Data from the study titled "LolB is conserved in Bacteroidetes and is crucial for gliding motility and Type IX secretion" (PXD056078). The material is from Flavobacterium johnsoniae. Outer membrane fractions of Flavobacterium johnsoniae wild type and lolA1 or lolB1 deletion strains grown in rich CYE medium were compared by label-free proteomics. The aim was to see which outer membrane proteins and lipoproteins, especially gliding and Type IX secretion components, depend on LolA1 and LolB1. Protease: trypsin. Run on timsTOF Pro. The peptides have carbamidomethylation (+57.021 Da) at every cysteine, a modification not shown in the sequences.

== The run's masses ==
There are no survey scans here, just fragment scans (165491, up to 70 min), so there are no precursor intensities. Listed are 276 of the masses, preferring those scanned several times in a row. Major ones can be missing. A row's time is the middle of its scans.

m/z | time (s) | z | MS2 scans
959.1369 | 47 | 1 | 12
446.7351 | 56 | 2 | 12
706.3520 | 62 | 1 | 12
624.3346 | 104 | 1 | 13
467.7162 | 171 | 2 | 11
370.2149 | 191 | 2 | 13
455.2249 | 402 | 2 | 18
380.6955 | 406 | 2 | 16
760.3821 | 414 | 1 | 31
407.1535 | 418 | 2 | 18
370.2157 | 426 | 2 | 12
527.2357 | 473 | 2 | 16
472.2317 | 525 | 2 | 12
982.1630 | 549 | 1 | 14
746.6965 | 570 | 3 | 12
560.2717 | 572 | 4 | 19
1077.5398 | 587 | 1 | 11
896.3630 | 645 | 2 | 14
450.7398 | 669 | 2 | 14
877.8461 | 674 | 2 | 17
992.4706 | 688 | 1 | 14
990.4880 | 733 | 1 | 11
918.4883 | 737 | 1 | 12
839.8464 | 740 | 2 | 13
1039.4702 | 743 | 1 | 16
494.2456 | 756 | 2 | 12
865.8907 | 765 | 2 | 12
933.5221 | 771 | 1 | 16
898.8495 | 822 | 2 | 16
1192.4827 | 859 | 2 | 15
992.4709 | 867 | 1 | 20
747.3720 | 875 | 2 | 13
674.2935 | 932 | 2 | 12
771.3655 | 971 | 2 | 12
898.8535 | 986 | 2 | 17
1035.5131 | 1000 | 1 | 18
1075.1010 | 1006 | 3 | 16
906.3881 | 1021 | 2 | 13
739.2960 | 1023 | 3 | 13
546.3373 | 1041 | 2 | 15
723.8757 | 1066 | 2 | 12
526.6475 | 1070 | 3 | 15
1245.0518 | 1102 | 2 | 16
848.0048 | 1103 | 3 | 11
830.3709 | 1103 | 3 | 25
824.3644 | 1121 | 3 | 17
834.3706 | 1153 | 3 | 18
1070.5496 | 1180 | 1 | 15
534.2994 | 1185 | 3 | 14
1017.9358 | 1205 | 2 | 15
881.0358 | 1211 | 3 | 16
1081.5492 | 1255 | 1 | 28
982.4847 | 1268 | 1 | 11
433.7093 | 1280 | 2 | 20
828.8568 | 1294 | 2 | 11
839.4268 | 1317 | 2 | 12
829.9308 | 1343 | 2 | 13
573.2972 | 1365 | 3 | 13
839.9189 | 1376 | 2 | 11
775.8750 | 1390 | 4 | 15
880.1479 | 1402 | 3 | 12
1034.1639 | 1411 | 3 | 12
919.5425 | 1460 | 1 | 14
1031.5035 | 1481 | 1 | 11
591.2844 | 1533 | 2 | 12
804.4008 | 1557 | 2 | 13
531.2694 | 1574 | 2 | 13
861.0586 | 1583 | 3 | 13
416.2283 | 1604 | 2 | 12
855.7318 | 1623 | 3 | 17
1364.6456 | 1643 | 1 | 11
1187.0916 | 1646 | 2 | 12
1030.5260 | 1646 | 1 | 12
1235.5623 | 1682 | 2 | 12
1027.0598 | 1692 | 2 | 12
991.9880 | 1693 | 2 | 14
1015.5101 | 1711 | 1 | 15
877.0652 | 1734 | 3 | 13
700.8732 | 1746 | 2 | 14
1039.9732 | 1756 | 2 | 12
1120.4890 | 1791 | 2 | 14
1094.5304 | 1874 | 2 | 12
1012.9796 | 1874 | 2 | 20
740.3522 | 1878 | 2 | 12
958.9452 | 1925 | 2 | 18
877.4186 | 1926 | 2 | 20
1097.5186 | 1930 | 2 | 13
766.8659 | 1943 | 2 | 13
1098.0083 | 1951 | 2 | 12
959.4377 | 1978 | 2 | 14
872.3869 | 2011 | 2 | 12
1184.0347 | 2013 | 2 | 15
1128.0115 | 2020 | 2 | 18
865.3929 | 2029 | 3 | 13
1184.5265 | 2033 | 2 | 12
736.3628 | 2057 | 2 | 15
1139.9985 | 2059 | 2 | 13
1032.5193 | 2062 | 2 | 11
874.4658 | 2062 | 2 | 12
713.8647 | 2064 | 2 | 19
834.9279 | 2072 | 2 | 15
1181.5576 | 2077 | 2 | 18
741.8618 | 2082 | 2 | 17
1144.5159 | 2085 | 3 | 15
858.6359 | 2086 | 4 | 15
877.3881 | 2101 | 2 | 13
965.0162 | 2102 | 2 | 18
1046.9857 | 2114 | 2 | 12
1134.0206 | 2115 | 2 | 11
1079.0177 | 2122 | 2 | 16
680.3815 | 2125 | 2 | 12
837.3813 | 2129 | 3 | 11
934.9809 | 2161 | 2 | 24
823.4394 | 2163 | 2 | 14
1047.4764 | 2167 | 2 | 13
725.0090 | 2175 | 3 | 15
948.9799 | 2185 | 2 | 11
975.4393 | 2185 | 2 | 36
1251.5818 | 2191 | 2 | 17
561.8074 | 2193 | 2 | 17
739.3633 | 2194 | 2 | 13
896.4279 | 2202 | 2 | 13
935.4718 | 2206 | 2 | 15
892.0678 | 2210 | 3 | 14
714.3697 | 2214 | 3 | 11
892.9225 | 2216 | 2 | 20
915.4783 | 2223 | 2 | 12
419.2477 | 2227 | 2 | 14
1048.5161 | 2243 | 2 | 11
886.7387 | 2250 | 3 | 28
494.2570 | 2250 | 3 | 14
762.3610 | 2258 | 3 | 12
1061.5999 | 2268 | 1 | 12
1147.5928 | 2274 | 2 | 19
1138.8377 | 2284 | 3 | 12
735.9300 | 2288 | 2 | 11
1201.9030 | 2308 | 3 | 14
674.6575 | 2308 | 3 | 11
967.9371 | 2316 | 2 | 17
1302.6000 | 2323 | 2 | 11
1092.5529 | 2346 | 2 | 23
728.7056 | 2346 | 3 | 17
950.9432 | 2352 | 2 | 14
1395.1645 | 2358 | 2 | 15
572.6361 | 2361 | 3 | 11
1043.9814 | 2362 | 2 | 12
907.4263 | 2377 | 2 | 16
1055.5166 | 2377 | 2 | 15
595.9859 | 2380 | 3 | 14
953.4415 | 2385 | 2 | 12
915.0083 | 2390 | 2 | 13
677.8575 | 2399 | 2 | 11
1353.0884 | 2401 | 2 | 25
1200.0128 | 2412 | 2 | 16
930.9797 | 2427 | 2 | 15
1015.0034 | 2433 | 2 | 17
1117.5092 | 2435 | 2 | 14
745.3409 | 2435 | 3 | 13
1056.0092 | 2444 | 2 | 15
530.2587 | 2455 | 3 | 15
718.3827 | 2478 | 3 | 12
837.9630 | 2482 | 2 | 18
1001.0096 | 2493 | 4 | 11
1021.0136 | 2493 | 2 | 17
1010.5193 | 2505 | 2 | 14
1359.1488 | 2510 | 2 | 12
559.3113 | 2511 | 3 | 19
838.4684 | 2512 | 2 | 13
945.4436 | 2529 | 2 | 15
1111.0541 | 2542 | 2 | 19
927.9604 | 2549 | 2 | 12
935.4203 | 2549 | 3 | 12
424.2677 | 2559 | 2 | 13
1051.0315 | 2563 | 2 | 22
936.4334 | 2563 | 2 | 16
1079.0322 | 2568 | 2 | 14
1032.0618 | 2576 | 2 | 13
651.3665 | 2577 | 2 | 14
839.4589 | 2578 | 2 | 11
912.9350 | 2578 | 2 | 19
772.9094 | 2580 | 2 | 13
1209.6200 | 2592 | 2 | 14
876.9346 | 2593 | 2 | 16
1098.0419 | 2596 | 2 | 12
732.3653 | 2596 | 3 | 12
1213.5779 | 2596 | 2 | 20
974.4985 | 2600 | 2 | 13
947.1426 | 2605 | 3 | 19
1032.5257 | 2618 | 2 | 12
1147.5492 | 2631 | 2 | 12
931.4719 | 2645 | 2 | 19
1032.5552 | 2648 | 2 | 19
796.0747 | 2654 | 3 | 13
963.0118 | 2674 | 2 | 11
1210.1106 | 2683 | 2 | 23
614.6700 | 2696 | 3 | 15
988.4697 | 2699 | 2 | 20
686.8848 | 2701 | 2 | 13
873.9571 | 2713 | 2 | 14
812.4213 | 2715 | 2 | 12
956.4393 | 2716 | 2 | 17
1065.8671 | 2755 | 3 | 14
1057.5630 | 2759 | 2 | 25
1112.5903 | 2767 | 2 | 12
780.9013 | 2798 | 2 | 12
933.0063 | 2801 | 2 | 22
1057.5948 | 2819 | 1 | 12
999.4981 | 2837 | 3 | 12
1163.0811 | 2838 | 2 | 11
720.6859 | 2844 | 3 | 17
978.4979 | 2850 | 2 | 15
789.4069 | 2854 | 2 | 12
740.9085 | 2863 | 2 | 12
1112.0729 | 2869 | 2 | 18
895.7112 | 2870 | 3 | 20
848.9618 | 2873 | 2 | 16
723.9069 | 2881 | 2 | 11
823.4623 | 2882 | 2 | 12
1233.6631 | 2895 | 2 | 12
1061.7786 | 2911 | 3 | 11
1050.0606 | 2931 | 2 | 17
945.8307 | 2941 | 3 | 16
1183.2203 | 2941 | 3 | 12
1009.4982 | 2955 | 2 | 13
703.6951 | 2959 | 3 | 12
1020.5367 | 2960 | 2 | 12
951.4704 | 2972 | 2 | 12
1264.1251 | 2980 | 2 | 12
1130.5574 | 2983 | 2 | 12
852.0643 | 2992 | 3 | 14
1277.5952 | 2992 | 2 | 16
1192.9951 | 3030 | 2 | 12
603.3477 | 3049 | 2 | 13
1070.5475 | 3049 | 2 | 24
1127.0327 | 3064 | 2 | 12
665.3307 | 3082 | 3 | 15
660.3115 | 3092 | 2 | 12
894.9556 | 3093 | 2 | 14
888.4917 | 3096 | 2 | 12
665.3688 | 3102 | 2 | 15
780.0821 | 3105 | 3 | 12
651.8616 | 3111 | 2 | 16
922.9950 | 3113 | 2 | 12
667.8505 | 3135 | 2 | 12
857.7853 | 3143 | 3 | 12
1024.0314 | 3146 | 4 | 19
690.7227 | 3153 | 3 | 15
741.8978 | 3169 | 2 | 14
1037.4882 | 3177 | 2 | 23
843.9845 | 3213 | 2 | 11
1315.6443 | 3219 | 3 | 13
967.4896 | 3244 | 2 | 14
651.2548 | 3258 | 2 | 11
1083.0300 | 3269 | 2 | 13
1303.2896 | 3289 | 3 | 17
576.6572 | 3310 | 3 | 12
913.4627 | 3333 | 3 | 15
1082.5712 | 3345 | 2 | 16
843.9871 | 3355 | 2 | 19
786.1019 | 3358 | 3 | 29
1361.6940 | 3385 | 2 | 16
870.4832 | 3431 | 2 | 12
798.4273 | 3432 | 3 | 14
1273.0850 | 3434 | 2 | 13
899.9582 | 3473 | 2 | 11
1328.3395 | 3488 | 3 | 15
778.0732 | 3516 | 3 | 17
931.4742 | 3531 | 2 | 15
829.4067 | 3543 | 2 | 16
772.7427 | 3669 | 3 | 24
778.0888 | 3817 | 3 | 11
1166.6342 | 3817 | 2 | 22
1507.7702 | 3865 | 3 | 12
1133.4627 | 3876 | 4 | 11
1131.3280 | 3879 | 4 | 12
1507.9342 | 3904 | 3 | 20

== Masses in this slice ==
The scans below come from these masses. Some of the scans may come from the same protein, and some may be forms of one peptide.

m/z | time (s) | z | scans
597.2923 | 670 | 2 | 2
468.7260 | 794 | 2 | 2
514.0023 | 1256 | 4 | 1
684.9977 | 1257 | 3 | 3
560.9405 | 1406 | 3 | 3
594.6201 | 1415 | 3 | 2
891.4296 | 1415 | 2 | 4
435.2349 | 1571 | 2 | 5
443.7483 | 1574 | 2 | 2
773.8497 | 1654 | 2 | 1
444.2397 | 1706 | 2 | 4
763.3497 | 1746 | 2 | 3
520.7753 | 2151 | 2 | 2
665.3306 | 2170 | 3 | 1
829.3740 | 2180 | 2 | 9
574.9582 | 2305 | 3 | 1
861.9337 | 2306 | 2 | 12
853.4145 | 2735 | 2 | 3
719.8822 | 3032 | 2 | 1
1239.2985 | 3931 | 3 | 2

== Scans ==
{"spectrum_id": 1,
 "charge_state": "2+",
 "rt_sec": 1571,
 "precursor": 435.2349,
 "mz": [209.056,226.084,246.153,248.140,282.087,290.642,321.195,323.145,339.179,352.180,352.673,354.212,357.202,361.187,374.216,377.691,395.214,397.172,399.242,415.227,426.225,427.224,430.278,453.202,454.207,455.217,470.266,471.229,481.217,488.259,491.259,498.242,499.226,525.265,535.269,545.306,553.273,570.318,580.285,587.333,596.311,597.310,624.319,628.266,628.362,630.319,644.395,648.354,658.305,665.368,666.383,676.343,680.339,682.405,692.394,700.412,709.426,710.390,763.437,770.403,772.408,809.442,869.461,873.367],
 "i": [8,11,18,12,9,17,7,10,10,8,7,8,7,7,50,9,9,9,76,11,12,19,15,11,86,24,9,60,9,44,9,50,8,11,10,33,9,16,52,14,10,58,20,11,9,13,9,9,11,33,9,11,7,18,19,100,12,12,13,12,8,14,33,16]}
Sequence: no peptide assigned

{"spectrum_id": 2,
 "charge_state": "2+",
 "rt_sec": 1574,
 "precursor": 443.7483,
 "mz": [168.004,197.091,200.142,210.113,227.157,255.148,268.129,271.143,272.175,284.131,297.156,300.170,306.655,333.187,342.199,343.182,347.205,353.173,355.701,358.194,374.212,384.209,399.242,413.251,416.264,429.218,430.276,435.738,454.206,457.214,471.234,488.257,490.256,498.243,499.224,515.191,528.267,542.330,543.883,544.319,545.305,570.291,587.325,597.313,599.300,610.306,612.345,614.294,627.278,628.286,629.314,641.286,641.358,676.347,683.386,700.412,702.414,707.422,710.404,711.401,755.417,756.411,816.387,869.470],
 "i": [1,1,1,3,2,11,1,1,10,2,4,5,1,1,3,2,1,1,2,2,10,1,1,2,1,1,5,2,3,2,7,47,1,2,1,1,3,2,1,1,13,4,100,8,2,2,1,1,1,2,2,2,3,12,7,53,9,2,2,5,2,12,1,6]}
Sequence: WLVNGAAR
Posterior probability: 98%
From: TonB-dependent receptor, plug (Fjoh_1490, A5FJU2)
Assignments: 587.325 y6; 700.412 y7; 488.257 y5; 272.175 a2; 374.212 y4; 683.386 y7-17; 471.234 y5-17; 300.170 b2; 570.291 y6-17; 342.199 y7-17^2+; 399.242 b3

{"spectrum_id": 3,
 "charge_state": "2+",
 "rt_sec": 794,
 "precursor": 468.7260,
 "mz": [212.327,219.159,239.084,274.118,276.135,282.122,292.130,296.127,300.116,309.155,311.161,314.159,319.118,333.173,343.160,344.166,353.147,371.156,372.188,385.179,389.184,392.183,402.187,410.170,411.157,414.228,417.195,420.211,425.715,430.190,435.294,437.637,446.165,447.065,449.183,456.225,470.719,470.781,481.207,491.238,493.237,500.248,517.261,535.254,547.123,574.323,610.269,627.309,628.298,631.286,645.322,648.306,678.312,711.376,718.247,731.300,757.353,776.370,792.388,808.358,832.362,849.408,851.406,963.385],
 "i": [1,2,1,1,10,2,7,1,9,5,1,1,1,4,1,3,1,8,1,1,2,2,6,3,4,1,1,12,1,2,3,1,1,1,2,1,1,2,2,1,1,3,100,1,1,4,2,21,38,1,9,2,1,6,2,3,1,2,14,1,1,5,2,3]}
Sequence: SGFQPSDAK
Posterior probability: 99%
From: TonB-dependent receptor, plug (Fjoh_1490, A5FJU2)
Assignments: 517.261 y5; 628.298 y6-17; 627.309 y6-18; 792.388 y7; 420.211 y4; 276.135 FQ internal; 300.116 PSD internal; 645.322 y6; 371.156 PSDA internal; 292.130 b3; 849.408 y8; 333.173 y3; 314.159 y6-18^2+; 274.118 b3-18

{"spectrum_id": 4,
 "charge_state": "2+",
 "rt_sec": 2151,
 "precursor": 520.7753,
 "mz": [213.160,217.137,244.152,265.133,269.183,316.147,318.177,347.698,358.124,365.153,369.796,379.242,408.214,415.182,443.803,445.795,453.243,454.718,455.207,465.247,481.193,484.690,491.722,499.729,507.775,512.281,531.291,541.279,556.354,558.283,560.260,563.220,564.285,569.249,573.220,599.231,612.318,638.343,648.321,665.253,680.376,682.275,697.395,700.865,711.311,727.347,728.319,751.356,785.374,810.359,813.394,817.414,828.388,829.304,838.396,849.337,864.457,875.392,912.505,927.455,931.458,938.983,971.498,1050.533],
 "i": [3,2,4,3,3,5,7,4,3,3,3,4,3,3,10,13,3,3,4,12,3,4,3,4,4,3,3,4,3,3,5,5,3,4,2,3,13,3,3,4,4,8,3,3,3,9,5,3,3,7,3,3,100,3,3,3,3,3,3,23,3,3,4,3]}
Sequence: IVTDFFGNK
Posterior probability: 99%
From: TonB-dependent receptor, plug (Fjoh_1490, A5FJU2)
Assignments: 828.388 y7; 927.455 y8; 612.318 y5; 465.247 y4; 727.347 y6; 318.177 y3; 213.160 b2

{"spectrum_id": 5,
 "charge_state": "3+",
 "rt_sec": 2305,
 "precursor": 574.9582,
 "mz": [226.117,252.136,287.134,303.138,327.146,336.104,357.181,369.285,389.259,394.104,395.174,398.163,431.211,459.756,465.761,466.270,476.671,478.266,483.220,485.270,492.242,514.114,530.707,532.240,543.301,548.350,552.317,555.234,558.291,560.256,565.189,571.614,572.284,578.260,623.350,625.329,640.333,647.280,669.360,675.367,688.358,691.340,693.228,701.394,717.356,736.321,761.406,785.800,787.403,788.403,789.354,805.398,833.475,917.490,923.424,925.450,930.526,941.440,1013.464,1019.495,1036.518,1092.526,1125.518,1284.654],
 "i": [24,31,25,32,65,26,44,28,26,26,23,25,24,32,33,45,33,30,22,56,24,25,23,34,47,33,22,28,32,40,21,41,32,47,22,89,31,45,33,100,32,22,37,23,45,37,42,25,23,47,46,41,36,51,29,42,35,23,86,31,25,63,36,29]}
Sequence: QSGAAYIDLELNATEK
Posterior probability: 90%
From: TonB-dependent receptor, plug (Fjoh_1490, A5FJU2)
Assignments: 675.367 y6; 917.490 y8; 578.260 b6; 789.354 b8-17; 717.356 y13-17^2+; 560.256 b6-18; 398.163 b5-17; 431.211 y4-17; 691.340 b7

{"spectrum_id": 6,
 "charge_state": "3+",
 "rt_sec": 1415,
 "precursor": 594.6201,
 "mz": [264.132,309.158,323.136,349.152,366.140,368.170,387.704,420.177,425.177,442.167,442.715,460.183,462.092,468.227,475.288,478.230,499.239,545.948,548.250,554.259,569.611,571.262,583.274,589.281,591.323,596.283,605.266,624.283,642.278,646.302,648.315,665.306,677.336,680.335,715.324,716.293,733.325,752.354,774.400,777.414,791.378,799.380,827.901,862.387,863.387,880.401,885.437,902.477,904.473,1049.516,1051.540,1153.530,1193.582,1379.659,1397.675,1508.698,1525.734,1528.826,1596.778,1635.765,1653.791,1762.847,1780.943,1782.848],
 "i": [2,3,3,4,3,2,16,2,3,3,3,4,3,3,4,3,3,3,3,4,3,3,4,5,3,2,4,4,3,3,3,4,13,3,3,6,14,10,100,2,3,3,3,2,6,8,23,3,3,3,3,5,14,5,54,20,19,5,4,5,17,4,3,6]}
Sequence: GAGAQGFSGFQPSDAKEK
Posterior probability: 99%
From: TonB-dependent receptor, plug (Fjoh_1490, A5FJU2)
Assignments: 774.400 y7; 1397.675 y13; 885.437 y8-17; 1508.698 y14-17; 1525.734 y14; 1653.791 y16; 387.704 y7^2+; 1193.582 y11; 733.325 b9; 677.336 y6; 880.401 b10; 716.293 b9-17; 589.281 b7; 1379.659 y13-18; 1635.765 b17; 349.152 GFSG internal; 475.288 y4; 1596.778 y15; 715.324 b9-18; 571.262 b7-18; 425.177 b6-17; 1049.516 y9; 862.387 b10-18

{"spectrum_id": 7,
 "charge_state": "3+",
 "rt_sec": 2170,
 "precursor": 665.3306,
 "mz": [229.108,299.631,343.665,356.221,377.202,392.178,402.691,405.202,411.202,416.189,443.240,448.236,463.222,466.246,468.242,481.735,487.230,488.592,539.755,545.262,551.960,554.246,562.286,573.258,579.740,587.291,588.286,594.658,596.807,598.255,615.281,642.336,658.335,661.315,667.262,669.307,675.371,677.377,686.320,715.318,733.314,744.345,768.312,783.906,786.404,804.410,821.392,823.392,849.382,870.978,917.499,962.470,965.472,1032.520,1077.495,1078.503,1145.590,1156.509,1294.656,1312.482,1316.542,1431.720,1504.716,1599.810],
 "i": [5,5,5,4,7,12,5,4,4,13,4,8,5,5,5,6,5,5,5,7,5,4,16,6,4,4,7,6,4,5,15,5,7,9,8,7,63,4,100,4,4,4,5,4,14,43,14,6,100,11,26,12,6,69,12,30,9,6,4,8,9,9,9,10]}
Against scan 5, the neutral mass is about 271.12 Da heavier. The peaks in common include that scan's y6 and y8. Shifted by that mass: that scan's b6 to 849.382 (b8 here), b7 to 962.470 (b9 here).
Sequence: DRQSGAAYIDLELNATEK
Posterior probability: 99%
From: TonB-dependent receptor, plug (Fjoh_1490, A5FJU2)
Assignments: 849.382 b8; 686.320 b7; 1032.520 y9; 675.371 y6; 804.410 y7; 917.499 y8; 562.286 y5; 615.281 b6; 786.404 y7-18; 821.392 a8; 416.189 b8-18^2+; 392.178 YID internal; 1077.495 b10; 962.470 b9; 1145.590 y10; 448.236 y4; 377.202 y3; 669.307 b7-17; 658.335 y6-17; 545.262 y5-17; 481.735 b9^2+; 487.230 b4; 598.255 b6-17; 343.665 b7^2+; 299.631 b6-17^2+; 463.222 AYID internal; 587.291 b11-17^2+

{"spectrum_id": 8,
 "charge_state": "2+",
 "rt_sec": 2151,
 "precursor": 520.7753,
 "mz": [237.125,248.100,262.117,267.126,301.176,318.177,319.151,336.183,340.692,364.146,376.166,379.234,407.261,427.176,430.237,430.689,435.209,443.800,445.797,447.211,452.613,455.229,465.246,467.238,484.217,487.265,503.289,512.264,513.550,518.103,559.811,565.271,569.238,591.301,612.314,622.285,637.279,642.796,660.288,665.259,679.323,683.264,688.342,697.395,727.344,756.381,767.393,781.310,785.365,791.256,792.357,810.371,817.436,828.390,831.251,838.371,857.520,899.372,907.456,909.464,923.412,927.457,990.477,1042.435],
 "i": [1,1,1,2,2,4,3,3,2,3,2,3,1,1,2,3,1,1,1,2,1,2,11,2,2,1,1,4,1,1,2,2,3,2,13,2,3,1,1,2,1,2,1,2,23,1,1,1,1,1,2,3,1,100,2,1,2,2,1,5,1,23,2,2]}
Same precursor as scan 4 and at about the same time. Shared peaks include that scan's y3, y4, y5, y6, y7 and y8.
Sequence: IVTDFFGNK
Posterior probability: 99%
From: TonB-dependent receptor, plug (Fjoh_1490, A5FJU2)
Assignments: 828.390 y7; 727.344 y6; 927.457 y8; 612.314 y5; 465.246 y4; 318.177 y3; 512.264 precursor-17^2+; 810.371 y7-18; 455.229 y8-18^2+

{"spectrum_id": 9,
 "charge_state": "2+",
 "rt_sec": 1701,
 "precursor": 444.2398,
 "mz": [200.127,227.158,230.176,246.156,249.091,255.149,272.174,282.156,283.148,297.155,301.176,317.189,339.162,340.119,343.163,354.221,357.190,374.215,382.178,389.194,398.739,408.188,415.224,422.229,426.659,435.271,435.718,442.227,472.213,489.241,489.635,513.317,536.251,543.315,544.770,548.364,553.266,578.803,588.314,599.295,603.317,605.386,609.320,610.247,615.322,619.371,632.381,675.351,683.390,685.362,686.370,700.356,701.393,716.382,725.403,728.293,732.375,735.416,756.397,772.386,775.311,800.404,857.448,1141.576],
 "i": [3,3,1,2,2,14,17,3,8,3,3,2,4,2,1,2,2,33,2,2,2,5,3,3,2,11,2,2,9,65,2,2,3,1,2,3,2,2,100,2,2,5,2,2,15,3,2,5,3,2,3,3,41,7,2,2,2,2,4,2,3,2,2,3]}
Against scan 2, this peptide measures about 0.98 Da heavier. The peaks in common include scan 2's y4. Moved by the same mass: scan 2's y5 to 489.241, y6 to 588.314, y7 to 701.393.
Sequence: WLVN[Deamidated]GAAR
Posterior probability: 99%
From: TonB-dependent receptor, plug (Fjoh_1490, A5FJU2)
Assignments: 588.314 y6; 489.241 y5; 701.393 y7; 374.215 y4; 272.174 a2; 472.213 y5-17; 357.190 y4-17; 317.189 y3; 246.156 y2; 343.163 VN[Deamidated]GA internal

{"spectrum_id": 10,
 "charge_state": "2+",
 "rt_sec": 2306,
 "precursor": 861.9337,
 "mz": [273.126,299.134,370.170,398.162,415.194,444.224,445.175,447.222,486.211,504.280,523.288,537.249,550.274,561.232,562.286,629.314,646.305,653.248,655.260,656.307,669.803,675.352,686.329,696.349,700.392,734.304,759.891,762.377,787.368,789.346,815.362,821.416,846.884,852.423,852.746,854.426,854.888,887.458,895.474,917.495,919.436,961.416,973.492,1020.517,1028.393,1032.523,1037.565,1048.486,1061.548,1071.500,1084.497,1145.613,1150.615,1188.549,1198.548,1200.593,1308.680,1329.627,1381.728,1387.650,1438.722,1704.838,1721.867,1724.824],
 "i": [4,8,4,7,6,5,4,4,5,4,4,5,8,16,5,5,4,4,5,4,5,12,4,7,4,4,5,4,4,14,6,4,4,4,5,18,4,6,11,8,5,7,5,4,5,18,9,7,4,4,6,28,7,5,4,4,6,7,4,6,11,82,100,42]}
Compared with scan 7, the neutral mass is about 271.12 Da lighter. Recurring here: scan 7's y5, y8, y9 and y10. Shifted by that mass: scan 7's b7 to 415.194 (b5 here).
Sequence: QSGAAYIDLELNATEK
Posterior probability: 90%
From: TonB-dependent receptor, plug (Fjoh_1490, A5FJU2)
Assignments: 1145.613 y10; 1032.523 y9; 561.232 b6-17; 789.346 b8-17; 917.495 y8; 1329.627 b13-17; 398.162 b5-17; 1048.486 b10; 415.194 b5; 1308.680 y11; 919.436 b9; 562.286 y5; 787.368 y7-17

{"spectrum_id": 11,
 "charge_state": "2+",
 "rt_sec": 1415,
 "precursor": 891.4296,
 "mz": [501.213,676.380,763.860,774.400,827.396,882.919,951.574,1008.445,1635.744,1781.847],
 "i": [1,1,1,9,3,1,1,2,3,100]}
Sequence: GAGAQGFSGFQPSDAKEK
Posterior probability: 60%
From: TonB-dependent receptor, plug (Fjoh_1490, A5FJU2), if the peptide is right
Assignments: 1781.847 precursor; 774.400 y7; 827.396 y16^2+; 1635.744 b17; 1008.445 b11; 882.919 precursor-17^2+

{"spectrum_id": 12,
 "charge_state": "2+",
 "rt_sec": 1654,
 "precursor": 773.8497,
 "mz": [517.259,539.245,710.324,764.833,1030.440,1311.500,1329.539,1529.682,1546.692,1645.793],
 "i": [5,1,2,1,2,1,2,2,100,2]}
Sequence: GAGAQGFSGFQPSDAK with a sodium ion in place of a proton (+21.982 Da); the site is not settled
Posterior probability: 40%
From: TonB-dependent receptor, plug (Fjoh_1490, A5FJU2), if the peptide is right
Assignments: 1546.692 precursor; 1329.539 b14; 764.833 precursor-18^2+; 539.245 y5

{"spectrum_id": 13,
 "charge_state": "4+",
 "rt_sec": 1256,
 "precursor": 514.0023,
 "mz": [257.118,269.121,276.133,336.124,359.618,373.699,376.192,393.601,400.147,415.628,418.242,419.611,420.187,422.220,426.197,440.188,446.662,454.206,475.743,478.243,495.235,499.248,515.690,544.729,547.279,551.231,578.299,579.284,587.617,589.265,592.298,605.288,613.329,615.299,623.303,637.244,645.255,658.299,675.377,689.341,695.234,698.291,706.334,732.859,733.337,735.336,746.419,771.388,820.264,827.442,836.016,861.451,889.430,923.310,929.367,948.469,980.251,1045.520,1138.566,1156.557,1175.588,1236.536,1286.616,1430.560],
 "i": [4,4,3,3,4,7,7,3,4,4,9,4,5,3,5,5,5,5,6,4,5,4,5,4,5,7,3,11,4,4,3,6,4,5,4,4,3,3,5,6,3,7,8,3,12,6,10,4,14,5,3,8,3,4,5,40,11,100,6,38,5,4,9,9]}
Against scan 6, the neutral mass is about 271.14 Da heavier. The peaks in common include scan 6's b9. Moved by the same mass: that scan's y4 to 746.419 (y6 here), y6 to 948.469 (y8 here), y7 to 1045.520 (y9 here).
Sequence: GAGAQGFSGFQPSDAKEKDR
Posterior probability: 99%
From: TonB-dependent receptor, plug (Fjoh_1490, A5FJU2)
Assignments: 1045.520 y9; 948.469 y8; 1156.557 y10-17; 733.337 b9; 746.419 y6; 418.242 y3; 861.451 y7; 689.341 y12^2+; 420.187 QGFS internal; 675.377 y5; 547.279 y4; 499.248 PSDAK internal; 589.265 b7; 623.303 y17^3+; 276.133 FQ internal; 658.299 b8-18; 422.220 y7-18^2+; 578.299 y10-18^2+; 732.859 y13^2+

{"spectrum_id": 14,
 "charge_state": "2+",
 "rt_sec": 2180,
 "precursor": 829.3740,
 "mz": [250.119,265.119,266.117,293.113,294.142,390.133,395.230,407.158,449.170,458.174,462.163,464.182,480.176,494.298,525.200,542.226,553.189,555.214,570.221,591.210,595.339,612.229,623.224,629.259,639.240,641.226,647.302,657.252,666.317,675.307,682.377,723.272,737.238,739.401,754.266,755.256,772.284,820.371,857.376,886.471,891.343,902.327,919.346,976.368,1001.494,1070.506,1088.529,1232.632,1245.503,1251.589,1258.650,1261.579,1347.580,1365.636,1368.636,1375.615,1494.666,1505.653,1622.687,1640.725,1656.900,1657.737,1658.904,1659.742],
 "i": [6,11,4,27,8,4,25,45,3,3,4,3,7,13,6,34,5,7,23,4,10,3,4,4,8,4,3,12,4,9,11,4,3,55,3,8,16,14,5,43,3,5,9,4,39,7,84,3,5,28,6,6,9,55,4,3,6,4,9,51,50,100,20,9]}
Sequence: YENYSDFGSTVTFK
Posterior probability: 99%
From: TonB-dependent receptor, plug (Fjoh_1490, A5FJU2)
Assignments: 1657.737 precursor; 1088.529 y10; 739.401 y7; 1365.636 y12; 407.158 b3; 886.471 y8; 1001.494 y9; 542.226 a4; 1251.589 y11; 293.113 b2; 395.230 y3; 570.221 b4; 772.284 b6; 820.371 precursor-18^2+; 494.298 y4; 657.252 b5; 265.119 a2; 682.377 y6; 595.339 y5; 919.346 b7; 755.256 b6-17; 639.240 b5-18; 1070.506 y10-18; 480.176 NYSD internal; 1494.666 y13; 902.327 b7-17; 1245.503 b11-18; 553.189 b4-17; 629.259 a5; 390.133 b3-17; 976.368 b8; 754.266 b6-18

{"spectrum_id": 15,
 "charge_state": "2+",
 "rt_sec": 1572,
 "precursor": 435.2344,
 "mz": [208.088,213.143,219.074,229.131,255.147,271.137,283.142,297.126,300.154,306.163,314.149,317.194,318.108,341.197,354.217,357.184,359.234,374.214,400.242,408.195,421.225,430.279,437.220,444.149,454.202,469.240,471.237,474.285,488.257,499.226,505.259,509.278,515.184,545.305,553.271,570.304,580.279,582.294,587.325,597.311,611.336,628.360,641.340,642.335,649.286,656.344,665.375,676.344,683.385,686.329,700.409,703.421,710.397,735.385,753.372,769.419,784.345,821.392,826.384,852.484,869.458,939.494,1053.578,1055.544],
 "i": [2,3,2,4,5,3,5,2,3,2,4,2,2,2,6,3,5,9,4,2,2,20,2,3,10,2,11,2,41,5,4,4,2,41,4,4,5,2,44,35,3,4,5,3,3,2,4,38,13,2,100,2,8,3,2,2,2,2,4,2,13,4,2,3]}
Sequence: no peptide assigned

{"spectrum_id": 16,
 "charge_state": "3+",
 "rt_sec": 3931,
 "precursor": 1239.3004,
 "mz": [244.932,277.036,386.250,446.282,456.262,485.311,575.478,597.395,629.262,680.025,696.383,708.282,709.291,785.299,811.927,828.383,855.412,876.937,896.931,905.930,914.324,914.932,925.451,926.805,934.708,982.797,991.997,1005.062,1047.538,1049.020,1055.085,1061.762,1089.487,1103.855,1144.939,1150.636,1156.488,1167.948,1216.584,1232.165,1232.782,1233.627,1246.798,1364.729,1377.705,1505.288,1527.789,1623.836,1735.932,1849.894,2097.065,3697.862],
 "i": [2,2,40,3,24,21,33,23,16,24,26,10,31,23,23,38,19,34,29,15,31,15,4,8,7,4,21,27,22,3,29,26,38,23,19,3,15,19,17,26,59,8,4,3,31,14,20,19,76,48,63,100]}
Sequence: AGEEASYGLYDVNGALVTGILPSTSPLIVTDFFGNK
Posterior probability: 60%
From: TonB-dependent receptor, plug (Fjoh_1490, A5FJU2), if the peptide is right
Assignments: 1735.932 y16; 1849.894 b19-18; 828.383 y7; 811.927 y15^2+; 1156.488 b11; 708.282 b7; 1233.627 precursor-17^3+

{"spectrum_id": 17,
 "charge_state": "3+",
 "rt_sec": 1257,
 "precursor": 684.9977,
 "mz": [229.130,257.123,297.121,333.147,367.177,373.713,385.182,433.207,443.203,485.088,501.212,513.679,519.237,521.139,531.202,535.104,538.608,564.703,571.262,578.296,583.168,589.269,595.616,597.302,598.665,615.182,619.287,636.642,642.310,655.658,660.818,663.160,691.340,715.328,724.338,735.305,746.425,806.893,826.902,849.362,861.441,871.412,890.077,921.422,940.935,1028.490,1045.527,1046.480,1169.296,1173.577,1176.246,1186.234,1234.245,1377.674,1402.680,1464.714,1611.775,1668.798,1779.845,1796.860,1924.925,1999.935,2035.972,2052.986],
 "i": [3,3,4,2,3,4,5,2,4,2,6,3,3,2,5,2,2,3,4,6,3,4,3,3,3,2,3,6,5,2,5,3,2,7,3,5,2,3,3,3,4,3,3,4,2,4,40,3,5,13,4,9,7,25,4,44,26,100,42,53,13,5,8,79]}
The same neutral mass as scan 13, in a different charge state and at about the same time. Recurring here: that scan's b7, y6, y7 and y9.
Sequence: GAGAQGFSGFQPSDAKEKDR
Posterior probability: 99%
From: TonB-dependent receptor, plug (Fjoh_1490, A5FJU2)
Assignments: 1668.798 y15; 1796.860 y16; 1464.714 y13; 1779.845 y16-17; 1045.527 y9; 1611.775 y14; 1377.674 y12; 1173.577 y10; 1924.925 y18; 715.328 b9-18; 578.296 y10-18^2+; 660.818 y11^2+; 385.182 b5; 642.310 y18^3+; 1028.490 y9-17; 861.441 y7; 571.262 b7-18; 589.269 b7; 373.713 y6^2+; 257.123 b4; 724.338 y13-17^2+; 367.177 b5-18; 229.130 a4; 746.425 y6

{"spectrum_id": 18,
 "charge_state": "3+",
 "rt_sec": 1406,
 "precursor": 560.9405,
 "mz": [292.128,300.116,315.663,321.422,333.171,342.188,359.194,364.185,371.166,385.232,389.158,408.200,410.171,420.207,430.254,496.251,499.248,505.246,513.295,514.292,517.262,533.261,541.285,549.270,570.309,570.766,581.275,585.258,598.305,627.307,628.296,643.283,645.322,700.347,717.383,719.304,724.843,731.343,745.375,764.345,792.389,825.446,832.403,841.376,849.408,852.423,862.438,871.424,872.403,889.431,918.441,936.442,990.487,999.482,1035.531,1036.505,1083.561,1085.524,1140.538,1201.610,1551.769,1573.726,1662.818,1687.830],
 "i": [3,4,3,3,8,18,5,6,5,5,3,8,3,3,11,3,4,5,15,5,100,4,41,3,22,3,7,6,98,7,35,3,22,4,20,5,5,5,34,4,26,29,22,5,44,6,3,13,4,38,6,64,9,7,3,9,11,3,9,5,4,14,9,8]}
Relative to scan 3, the neutral mass is about 744.36 Da heavier. Recurring here: scan 3's y3, y4, y5, y6, y7 and y8. Shifted by that mass: scan 3's b3 to 1036.505 (b11 here).
Sequence: RGAGAQGFSGFQPSDAK
Posterior probability: 99%
From: TonB-dependent receptor, plug (Fjoh_1490, A5FJU2)
Assignments: 517.262 y5; 598.305 b7; 936.442 y9; 849.408 y8; 541.285 b6; 889.431 b10; 628.296 y6-17; 745.375 b8; 792.389 y7; 832.403 b9; 645.322 y6; 570.309 a7; 717.383 a8; 342.188 b4; 871.424 b10-18; 1140.538 y11; 1036.505 b11; 333.171 y3; 408.200 b9-17^2+; 581.275 b7-17; 627.307 y6-18; 918.441 y9-18; 364.185 b8-18^2+; 533.261 y10-18^2+; 499.248 y5-18; 872.403 b10-17; 292.128 GFS internal; 420.207 y4; 570.766 y11^2+

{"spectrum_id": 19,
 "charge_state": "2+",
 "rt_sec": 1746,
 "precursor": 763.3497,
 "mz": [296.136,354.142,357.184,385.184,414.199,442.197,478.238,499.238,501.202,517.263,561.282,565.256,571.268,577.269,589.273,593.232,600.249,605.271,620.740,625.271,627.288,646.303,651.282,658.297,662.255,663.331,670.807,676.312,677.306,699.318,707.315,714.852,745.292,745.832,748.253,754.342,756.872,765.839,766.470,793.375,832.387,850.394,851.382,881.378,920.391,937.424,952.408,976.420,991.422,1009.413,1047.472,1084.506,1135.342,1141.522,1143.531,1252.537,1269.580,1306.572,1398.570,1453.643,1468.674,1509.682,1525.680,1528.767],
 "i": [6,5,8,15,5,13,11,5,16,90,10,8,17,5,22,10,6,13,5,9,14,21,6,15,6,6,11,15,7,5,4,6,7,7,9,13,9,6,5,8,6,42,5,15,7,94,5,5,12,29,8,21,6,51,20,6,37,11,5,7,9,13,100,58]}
Relative to scan 6, this peptide measures about 256.15 Da lighter. Shared peaks include that scan's b7. Shifted by that mass: scan 6's y9 to 793.375 (y7 here), y11 to 937.424 (y9 here), y13 to 1141.522 (y11 here), y14 to 1269.580 (y12 here).
Sequence: GAGAQGFSGFQ[Deamidated]PSDAK
Posterior probability: 99%
From: TonB-dependent receptor, plug (Fjoh_1490, A5FJU2)
Assignments: 937.424 y9; 517.263 y5; 1141.522 y11; 850.394 y8; 1269.580 y12; 589.273 b7; 1084.506 y10; 646.303 y6; 571.268 y11^2+; 385.184 b5; 676.312 b8; 658.297 b8-18; 442.197 b6; 754.342 precursor-18^2+; 991.422 b11-18; 670.807 y13^2+; 561.282 a7; 1468.674 y15; 793.375 y7; 920.391 y9-17; 832.387 y8-18; 1252.537 y12-17; 699.318 y14^2+

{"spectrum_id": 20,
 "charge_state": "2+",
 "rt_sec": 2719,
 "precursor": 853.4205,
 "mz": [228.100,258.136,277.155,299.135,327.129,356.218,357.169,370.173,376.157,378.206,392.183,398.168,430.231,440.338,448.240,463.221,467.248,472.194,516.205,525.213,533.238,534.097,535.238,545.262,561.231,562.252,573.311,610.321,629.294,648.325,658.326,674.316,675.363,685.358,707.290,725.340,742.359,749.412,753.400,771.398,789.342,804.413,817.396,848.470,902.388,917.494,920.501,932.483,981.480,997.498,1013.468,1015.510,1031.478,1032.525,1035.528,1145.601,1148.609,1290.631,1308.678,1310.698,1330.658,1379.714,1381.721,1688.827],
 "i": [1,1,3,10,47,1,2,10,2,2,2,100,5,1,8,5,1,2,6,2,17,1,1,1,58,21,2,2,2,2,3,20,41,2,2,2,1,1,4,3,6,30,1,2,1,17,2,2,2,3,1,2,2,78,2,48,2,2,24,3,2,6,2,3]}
Compared with scan 5, this peptide measures about 17.03 Da lighter. Shared peaks include scan 5's y6 and y8. Moved by the same mass: that scan's b6 to 561.231, b7 to 674.316.
Sequence: [Gln->pyro-Glu]-QSGAAYIDLELNATEK
Posterior probability: 99%
From: TonB-dependent receptor, plug (Fjoh_1490, A5FJU2)
Assignments: 398.168 b5; 1032.525 y9; 561.231 b6; 1145.601 y10; 327.129 b4; 675.363 y6; 804.413 y7; 1308.678 y11; 674.316 b7; 917.494 y8; 533.238 a6; 370.173 a5; 299.135 a4; 448.240 y4; 789.342 b8; 1379.714 y12; 463.221 AYID internal; 430.231 y4-18; 277.155 YI internal; 1031.478 b10; 392.183 YID internal; 573.311 y10^2+; 1015.510 y9-17; 1013.468 b10-18; 228.100 a3; 356.218 LEL internal; 545.262 y5-17

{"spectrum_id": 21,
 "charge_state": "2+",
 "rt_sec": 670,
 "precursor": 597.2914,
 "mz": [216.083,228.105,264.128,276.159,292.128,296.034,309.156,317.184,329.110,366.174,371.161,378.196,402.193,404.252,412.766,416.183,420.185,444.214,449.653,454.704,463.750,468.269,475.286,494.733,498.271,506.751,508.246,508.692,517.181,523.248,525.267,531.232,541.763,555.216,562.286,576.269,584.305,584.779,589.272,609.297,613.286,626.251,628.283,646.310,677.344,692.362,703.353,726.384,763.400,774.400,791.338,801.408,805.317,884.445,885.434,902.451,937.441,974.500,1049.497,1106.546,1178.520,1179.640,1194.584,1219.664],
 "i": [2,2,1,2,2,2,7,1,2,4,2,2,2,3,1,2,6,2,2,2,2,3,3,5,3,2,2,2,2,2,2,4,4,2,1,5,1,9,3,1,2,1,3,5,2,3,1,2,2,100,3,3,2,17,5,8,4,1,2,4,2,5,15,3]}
Against scan 3, the neutral mass is about 257.13 Da heavier. Recurring here: that scan's b3. Moved by the same mass: that scan's y4 to 677.344 (y6 here), y5 to 774.400 (y7 here), y6 to 902.451 (y8 here), y8 to 1106.546 (y10 here).
Sequence: SGFQPSDAKEK
Posterior probability: 99%
From: TonB-dependent receptor, plug (Fjoh_1490, A5FJU2)
Assignments: 774.400 y7; 884.445 y8-18; 902.451 y8; 420.185 b4; 885.434 y8-17; 1106.546 y10; 404.252 y3; 475.286 y4; 292.128 b3; 677.344 y6; 276.159 y2; 525.267 y9^2+

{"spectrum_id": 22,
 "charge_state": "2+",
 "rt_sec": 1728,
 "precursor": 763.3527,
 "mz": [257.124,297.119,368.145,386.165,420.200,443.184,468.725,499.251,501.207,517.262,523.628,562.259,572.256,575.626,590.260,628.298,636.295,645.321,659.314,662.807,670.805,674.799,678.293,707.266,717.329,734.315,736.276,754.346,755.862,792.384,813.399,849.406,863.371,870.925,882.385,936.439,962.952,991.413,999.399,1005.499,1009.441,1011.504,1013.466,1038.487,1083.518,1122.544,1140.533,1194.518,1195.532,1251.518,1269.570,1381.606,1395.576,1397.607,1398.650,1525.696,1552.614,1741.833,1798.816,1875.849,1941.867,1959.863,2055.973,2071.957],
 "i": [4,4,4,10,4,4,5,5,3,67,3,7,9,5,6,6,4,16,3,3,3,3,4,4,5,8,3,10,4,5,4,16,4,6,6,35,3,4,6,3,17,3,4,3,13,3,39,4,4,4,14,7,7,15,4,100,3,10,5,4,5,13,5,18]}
The same precursor as scan 19 and at about the same time. A modification may sit on another residue here, which would move the fragments between the two sites. Recurring here: scan 19's y5, y12 and y13^2+.
Sequence: GAGAQ[Deamidated]GFSGFQPSDAK
Posterior probability: 99%
From: TonB-dependent receptor, plug (Fjoh_1490, A5FJU2)
Assignments: 1525.696 precursor; 517.262 y5; 1140.533 y11; 936.439 y9; 1009.441 b11; 849.406 y8; 645.321 y6; 1397.607 y14; 1269.570 y12; 1083.518 y10; 754.346 precursor-18^2+; 386.165 b5; 572.256 b7-18; 734.315 b9; 562.259 y11-17^2+; 628.298 y6-17; 590.260 b7; 499.251 y5-18; 792.384 y7; 468.725 y9^2+; 991.413 b11-18; 257.124 b4; 863.371 b10-18; 443.184 b6; 670.805 y13^2+

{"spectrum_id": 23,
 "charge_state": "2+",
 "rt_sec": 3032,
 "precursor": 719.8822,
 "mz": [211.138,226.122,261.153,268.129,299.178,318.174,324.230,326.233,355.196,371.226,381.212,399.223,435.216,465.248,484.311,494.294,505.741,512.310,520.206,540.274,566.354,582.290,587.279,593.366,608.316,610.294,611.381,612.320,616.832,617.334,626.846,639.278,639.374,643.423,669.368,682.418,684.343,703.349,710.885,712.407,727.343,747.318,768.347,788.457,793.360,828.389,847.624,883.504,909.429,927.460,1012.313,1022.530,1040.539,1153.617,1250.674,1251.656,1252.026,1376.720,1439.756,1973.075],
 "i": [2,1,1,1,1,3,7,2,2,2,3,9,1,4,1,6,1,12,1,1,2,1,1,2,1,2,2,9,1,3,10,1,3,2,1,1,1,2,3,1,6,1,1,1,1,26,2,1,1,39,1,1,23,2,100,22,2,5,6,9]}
Against scan 4, the neutral mass is about 398.21 Da heavier. The peaks in common include scan 4's y3, y4, y5, y6, y7 and y8. Shifted by that mass: scan 4's b2 to 611.381 (b6 here).
Sequence: TSPLIVTDFFGNK
Posterior probability: 99%
From: TonB-dependent receptor, plug (Fjoh_1490, A5FJU2)
Assignments: 1250.674 y11; 927.460 y8; 828.389 y7; 1040.539 y9; 512.310 b5; 399.223 b4; 612.320 y5; 324.230 PLI internal; 727.343 y6; 494.294 b5-18; 465.248 y4; 710.885 precursor-18^2+; 639.374 PLIVTD internal; 617.334 y11-17^2+; 381.212 b4-18; 318.174 y3; 611.381 b6; 593.366 b6-18; 1153.617 y10; 268.129 b3-18; 261.153 y2; 1022.530 y9-18; 484.311 a5; 669.368 y12^2+; 909.429 y8-18; 616.832 y11-18^2+

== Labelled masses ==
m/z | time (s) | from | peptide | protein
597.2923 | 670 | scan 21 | SGFQPSDAKEK | TonB-dependent receptor, plug (A5FJU2)
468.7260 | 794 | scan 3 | SGFQPSDAK | TonB-dependent receptor, plug (A5FJU2)
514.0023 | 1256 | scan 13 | GAGAQGFSGFQPSDAKEKDR | TonB-dependent receptor, plug (A5FJU2)
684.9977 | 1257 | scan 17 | GAGAQGFSGFQPSDAKEKDR | TonB-dependent receptor, plug (A5FJU2)
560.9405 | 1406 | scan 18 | RGAGAQGFSGFQPSDAK | TonB-dependent receptor, plug (A5FJU2)
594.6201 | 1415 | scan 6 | GAGAQGFSGFQPSDAKEK | TonB-dependent receptor, plug (A5FJU2)
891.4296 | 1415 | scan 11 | GAGAQGFSGFQPSDAKEK (uncertain) | TonB-dependent receptor, plug (A5FJU2), if the peptide is right
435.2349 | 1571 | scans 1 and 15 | unlabelled | -
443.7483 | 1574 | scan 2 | WLVNGAAR | TonB-dependent receptor, plug (A5FJU2)
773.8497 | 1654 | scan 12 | GAGAQGFSGFQPSDAK, carrying a sodium ion in place of a proton (+21.982 Da) at an undetermined site (only a guess) | TonB-dependent receptor, plug (A5FJU2), if the peptide is right
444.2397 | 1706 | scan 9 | WLVN[Deamidated]GAAR | TonB-dependent receptor, plug (A5FJU2)
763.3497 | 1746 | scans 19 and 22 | GAGAQ[Deamidated]GFSGFQPSDAK | TonB-dependent receptor, plug (A5FJU2)
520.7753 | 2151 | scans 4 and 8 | IVTDFFGNK | TonB-dependent receptor, plug (A5FJU2)
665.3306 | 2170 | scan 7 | DRQSGAAYIDLELNATEK | TonB-dependent receptor, plug (A5FJU2)
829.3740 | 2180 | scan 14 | YENYSDFGSTVTFK | TonB-dependent receptor, plug (A5FJU2)
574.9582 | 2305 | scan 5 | QSGAAYIDLELNATEK | TonB-dependent receptor, plug (A5FJU2)
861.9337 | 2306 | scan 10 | QSGAAYIDLELNATEK | TonB-dependent receptor, plug (A5FJU2)
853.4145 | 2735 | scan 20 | [Gln->pyro-Glu]-QSGAAYIDLELNATEK | TonB-dependent receptor, plug (A5FJU2)
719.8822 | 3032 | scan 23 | TSPLIVTDFFGNK | TonB-dependent receptor, plug (A5FJU2)
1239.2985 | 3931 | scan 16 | AGEEASYGLYDVNGALVTGILPSTSPLIVTDFFGNK (uncertain) | TonB-dependent receptor, plug (A5FJU2), if the peptide is right

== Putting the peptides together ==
- Scans 2, 3, 4, 5, 6, 7, 8, 9, 10, 13, 14, 17, 18, 19, 20, 21, 22 and 23: 12 peptides of TonB-dependent receptor, plug (Fjoh_1490, A5FJU2). These scans cover residues 521-592 of its 948 residues. Scans 11, 12 and 16 may belong here too.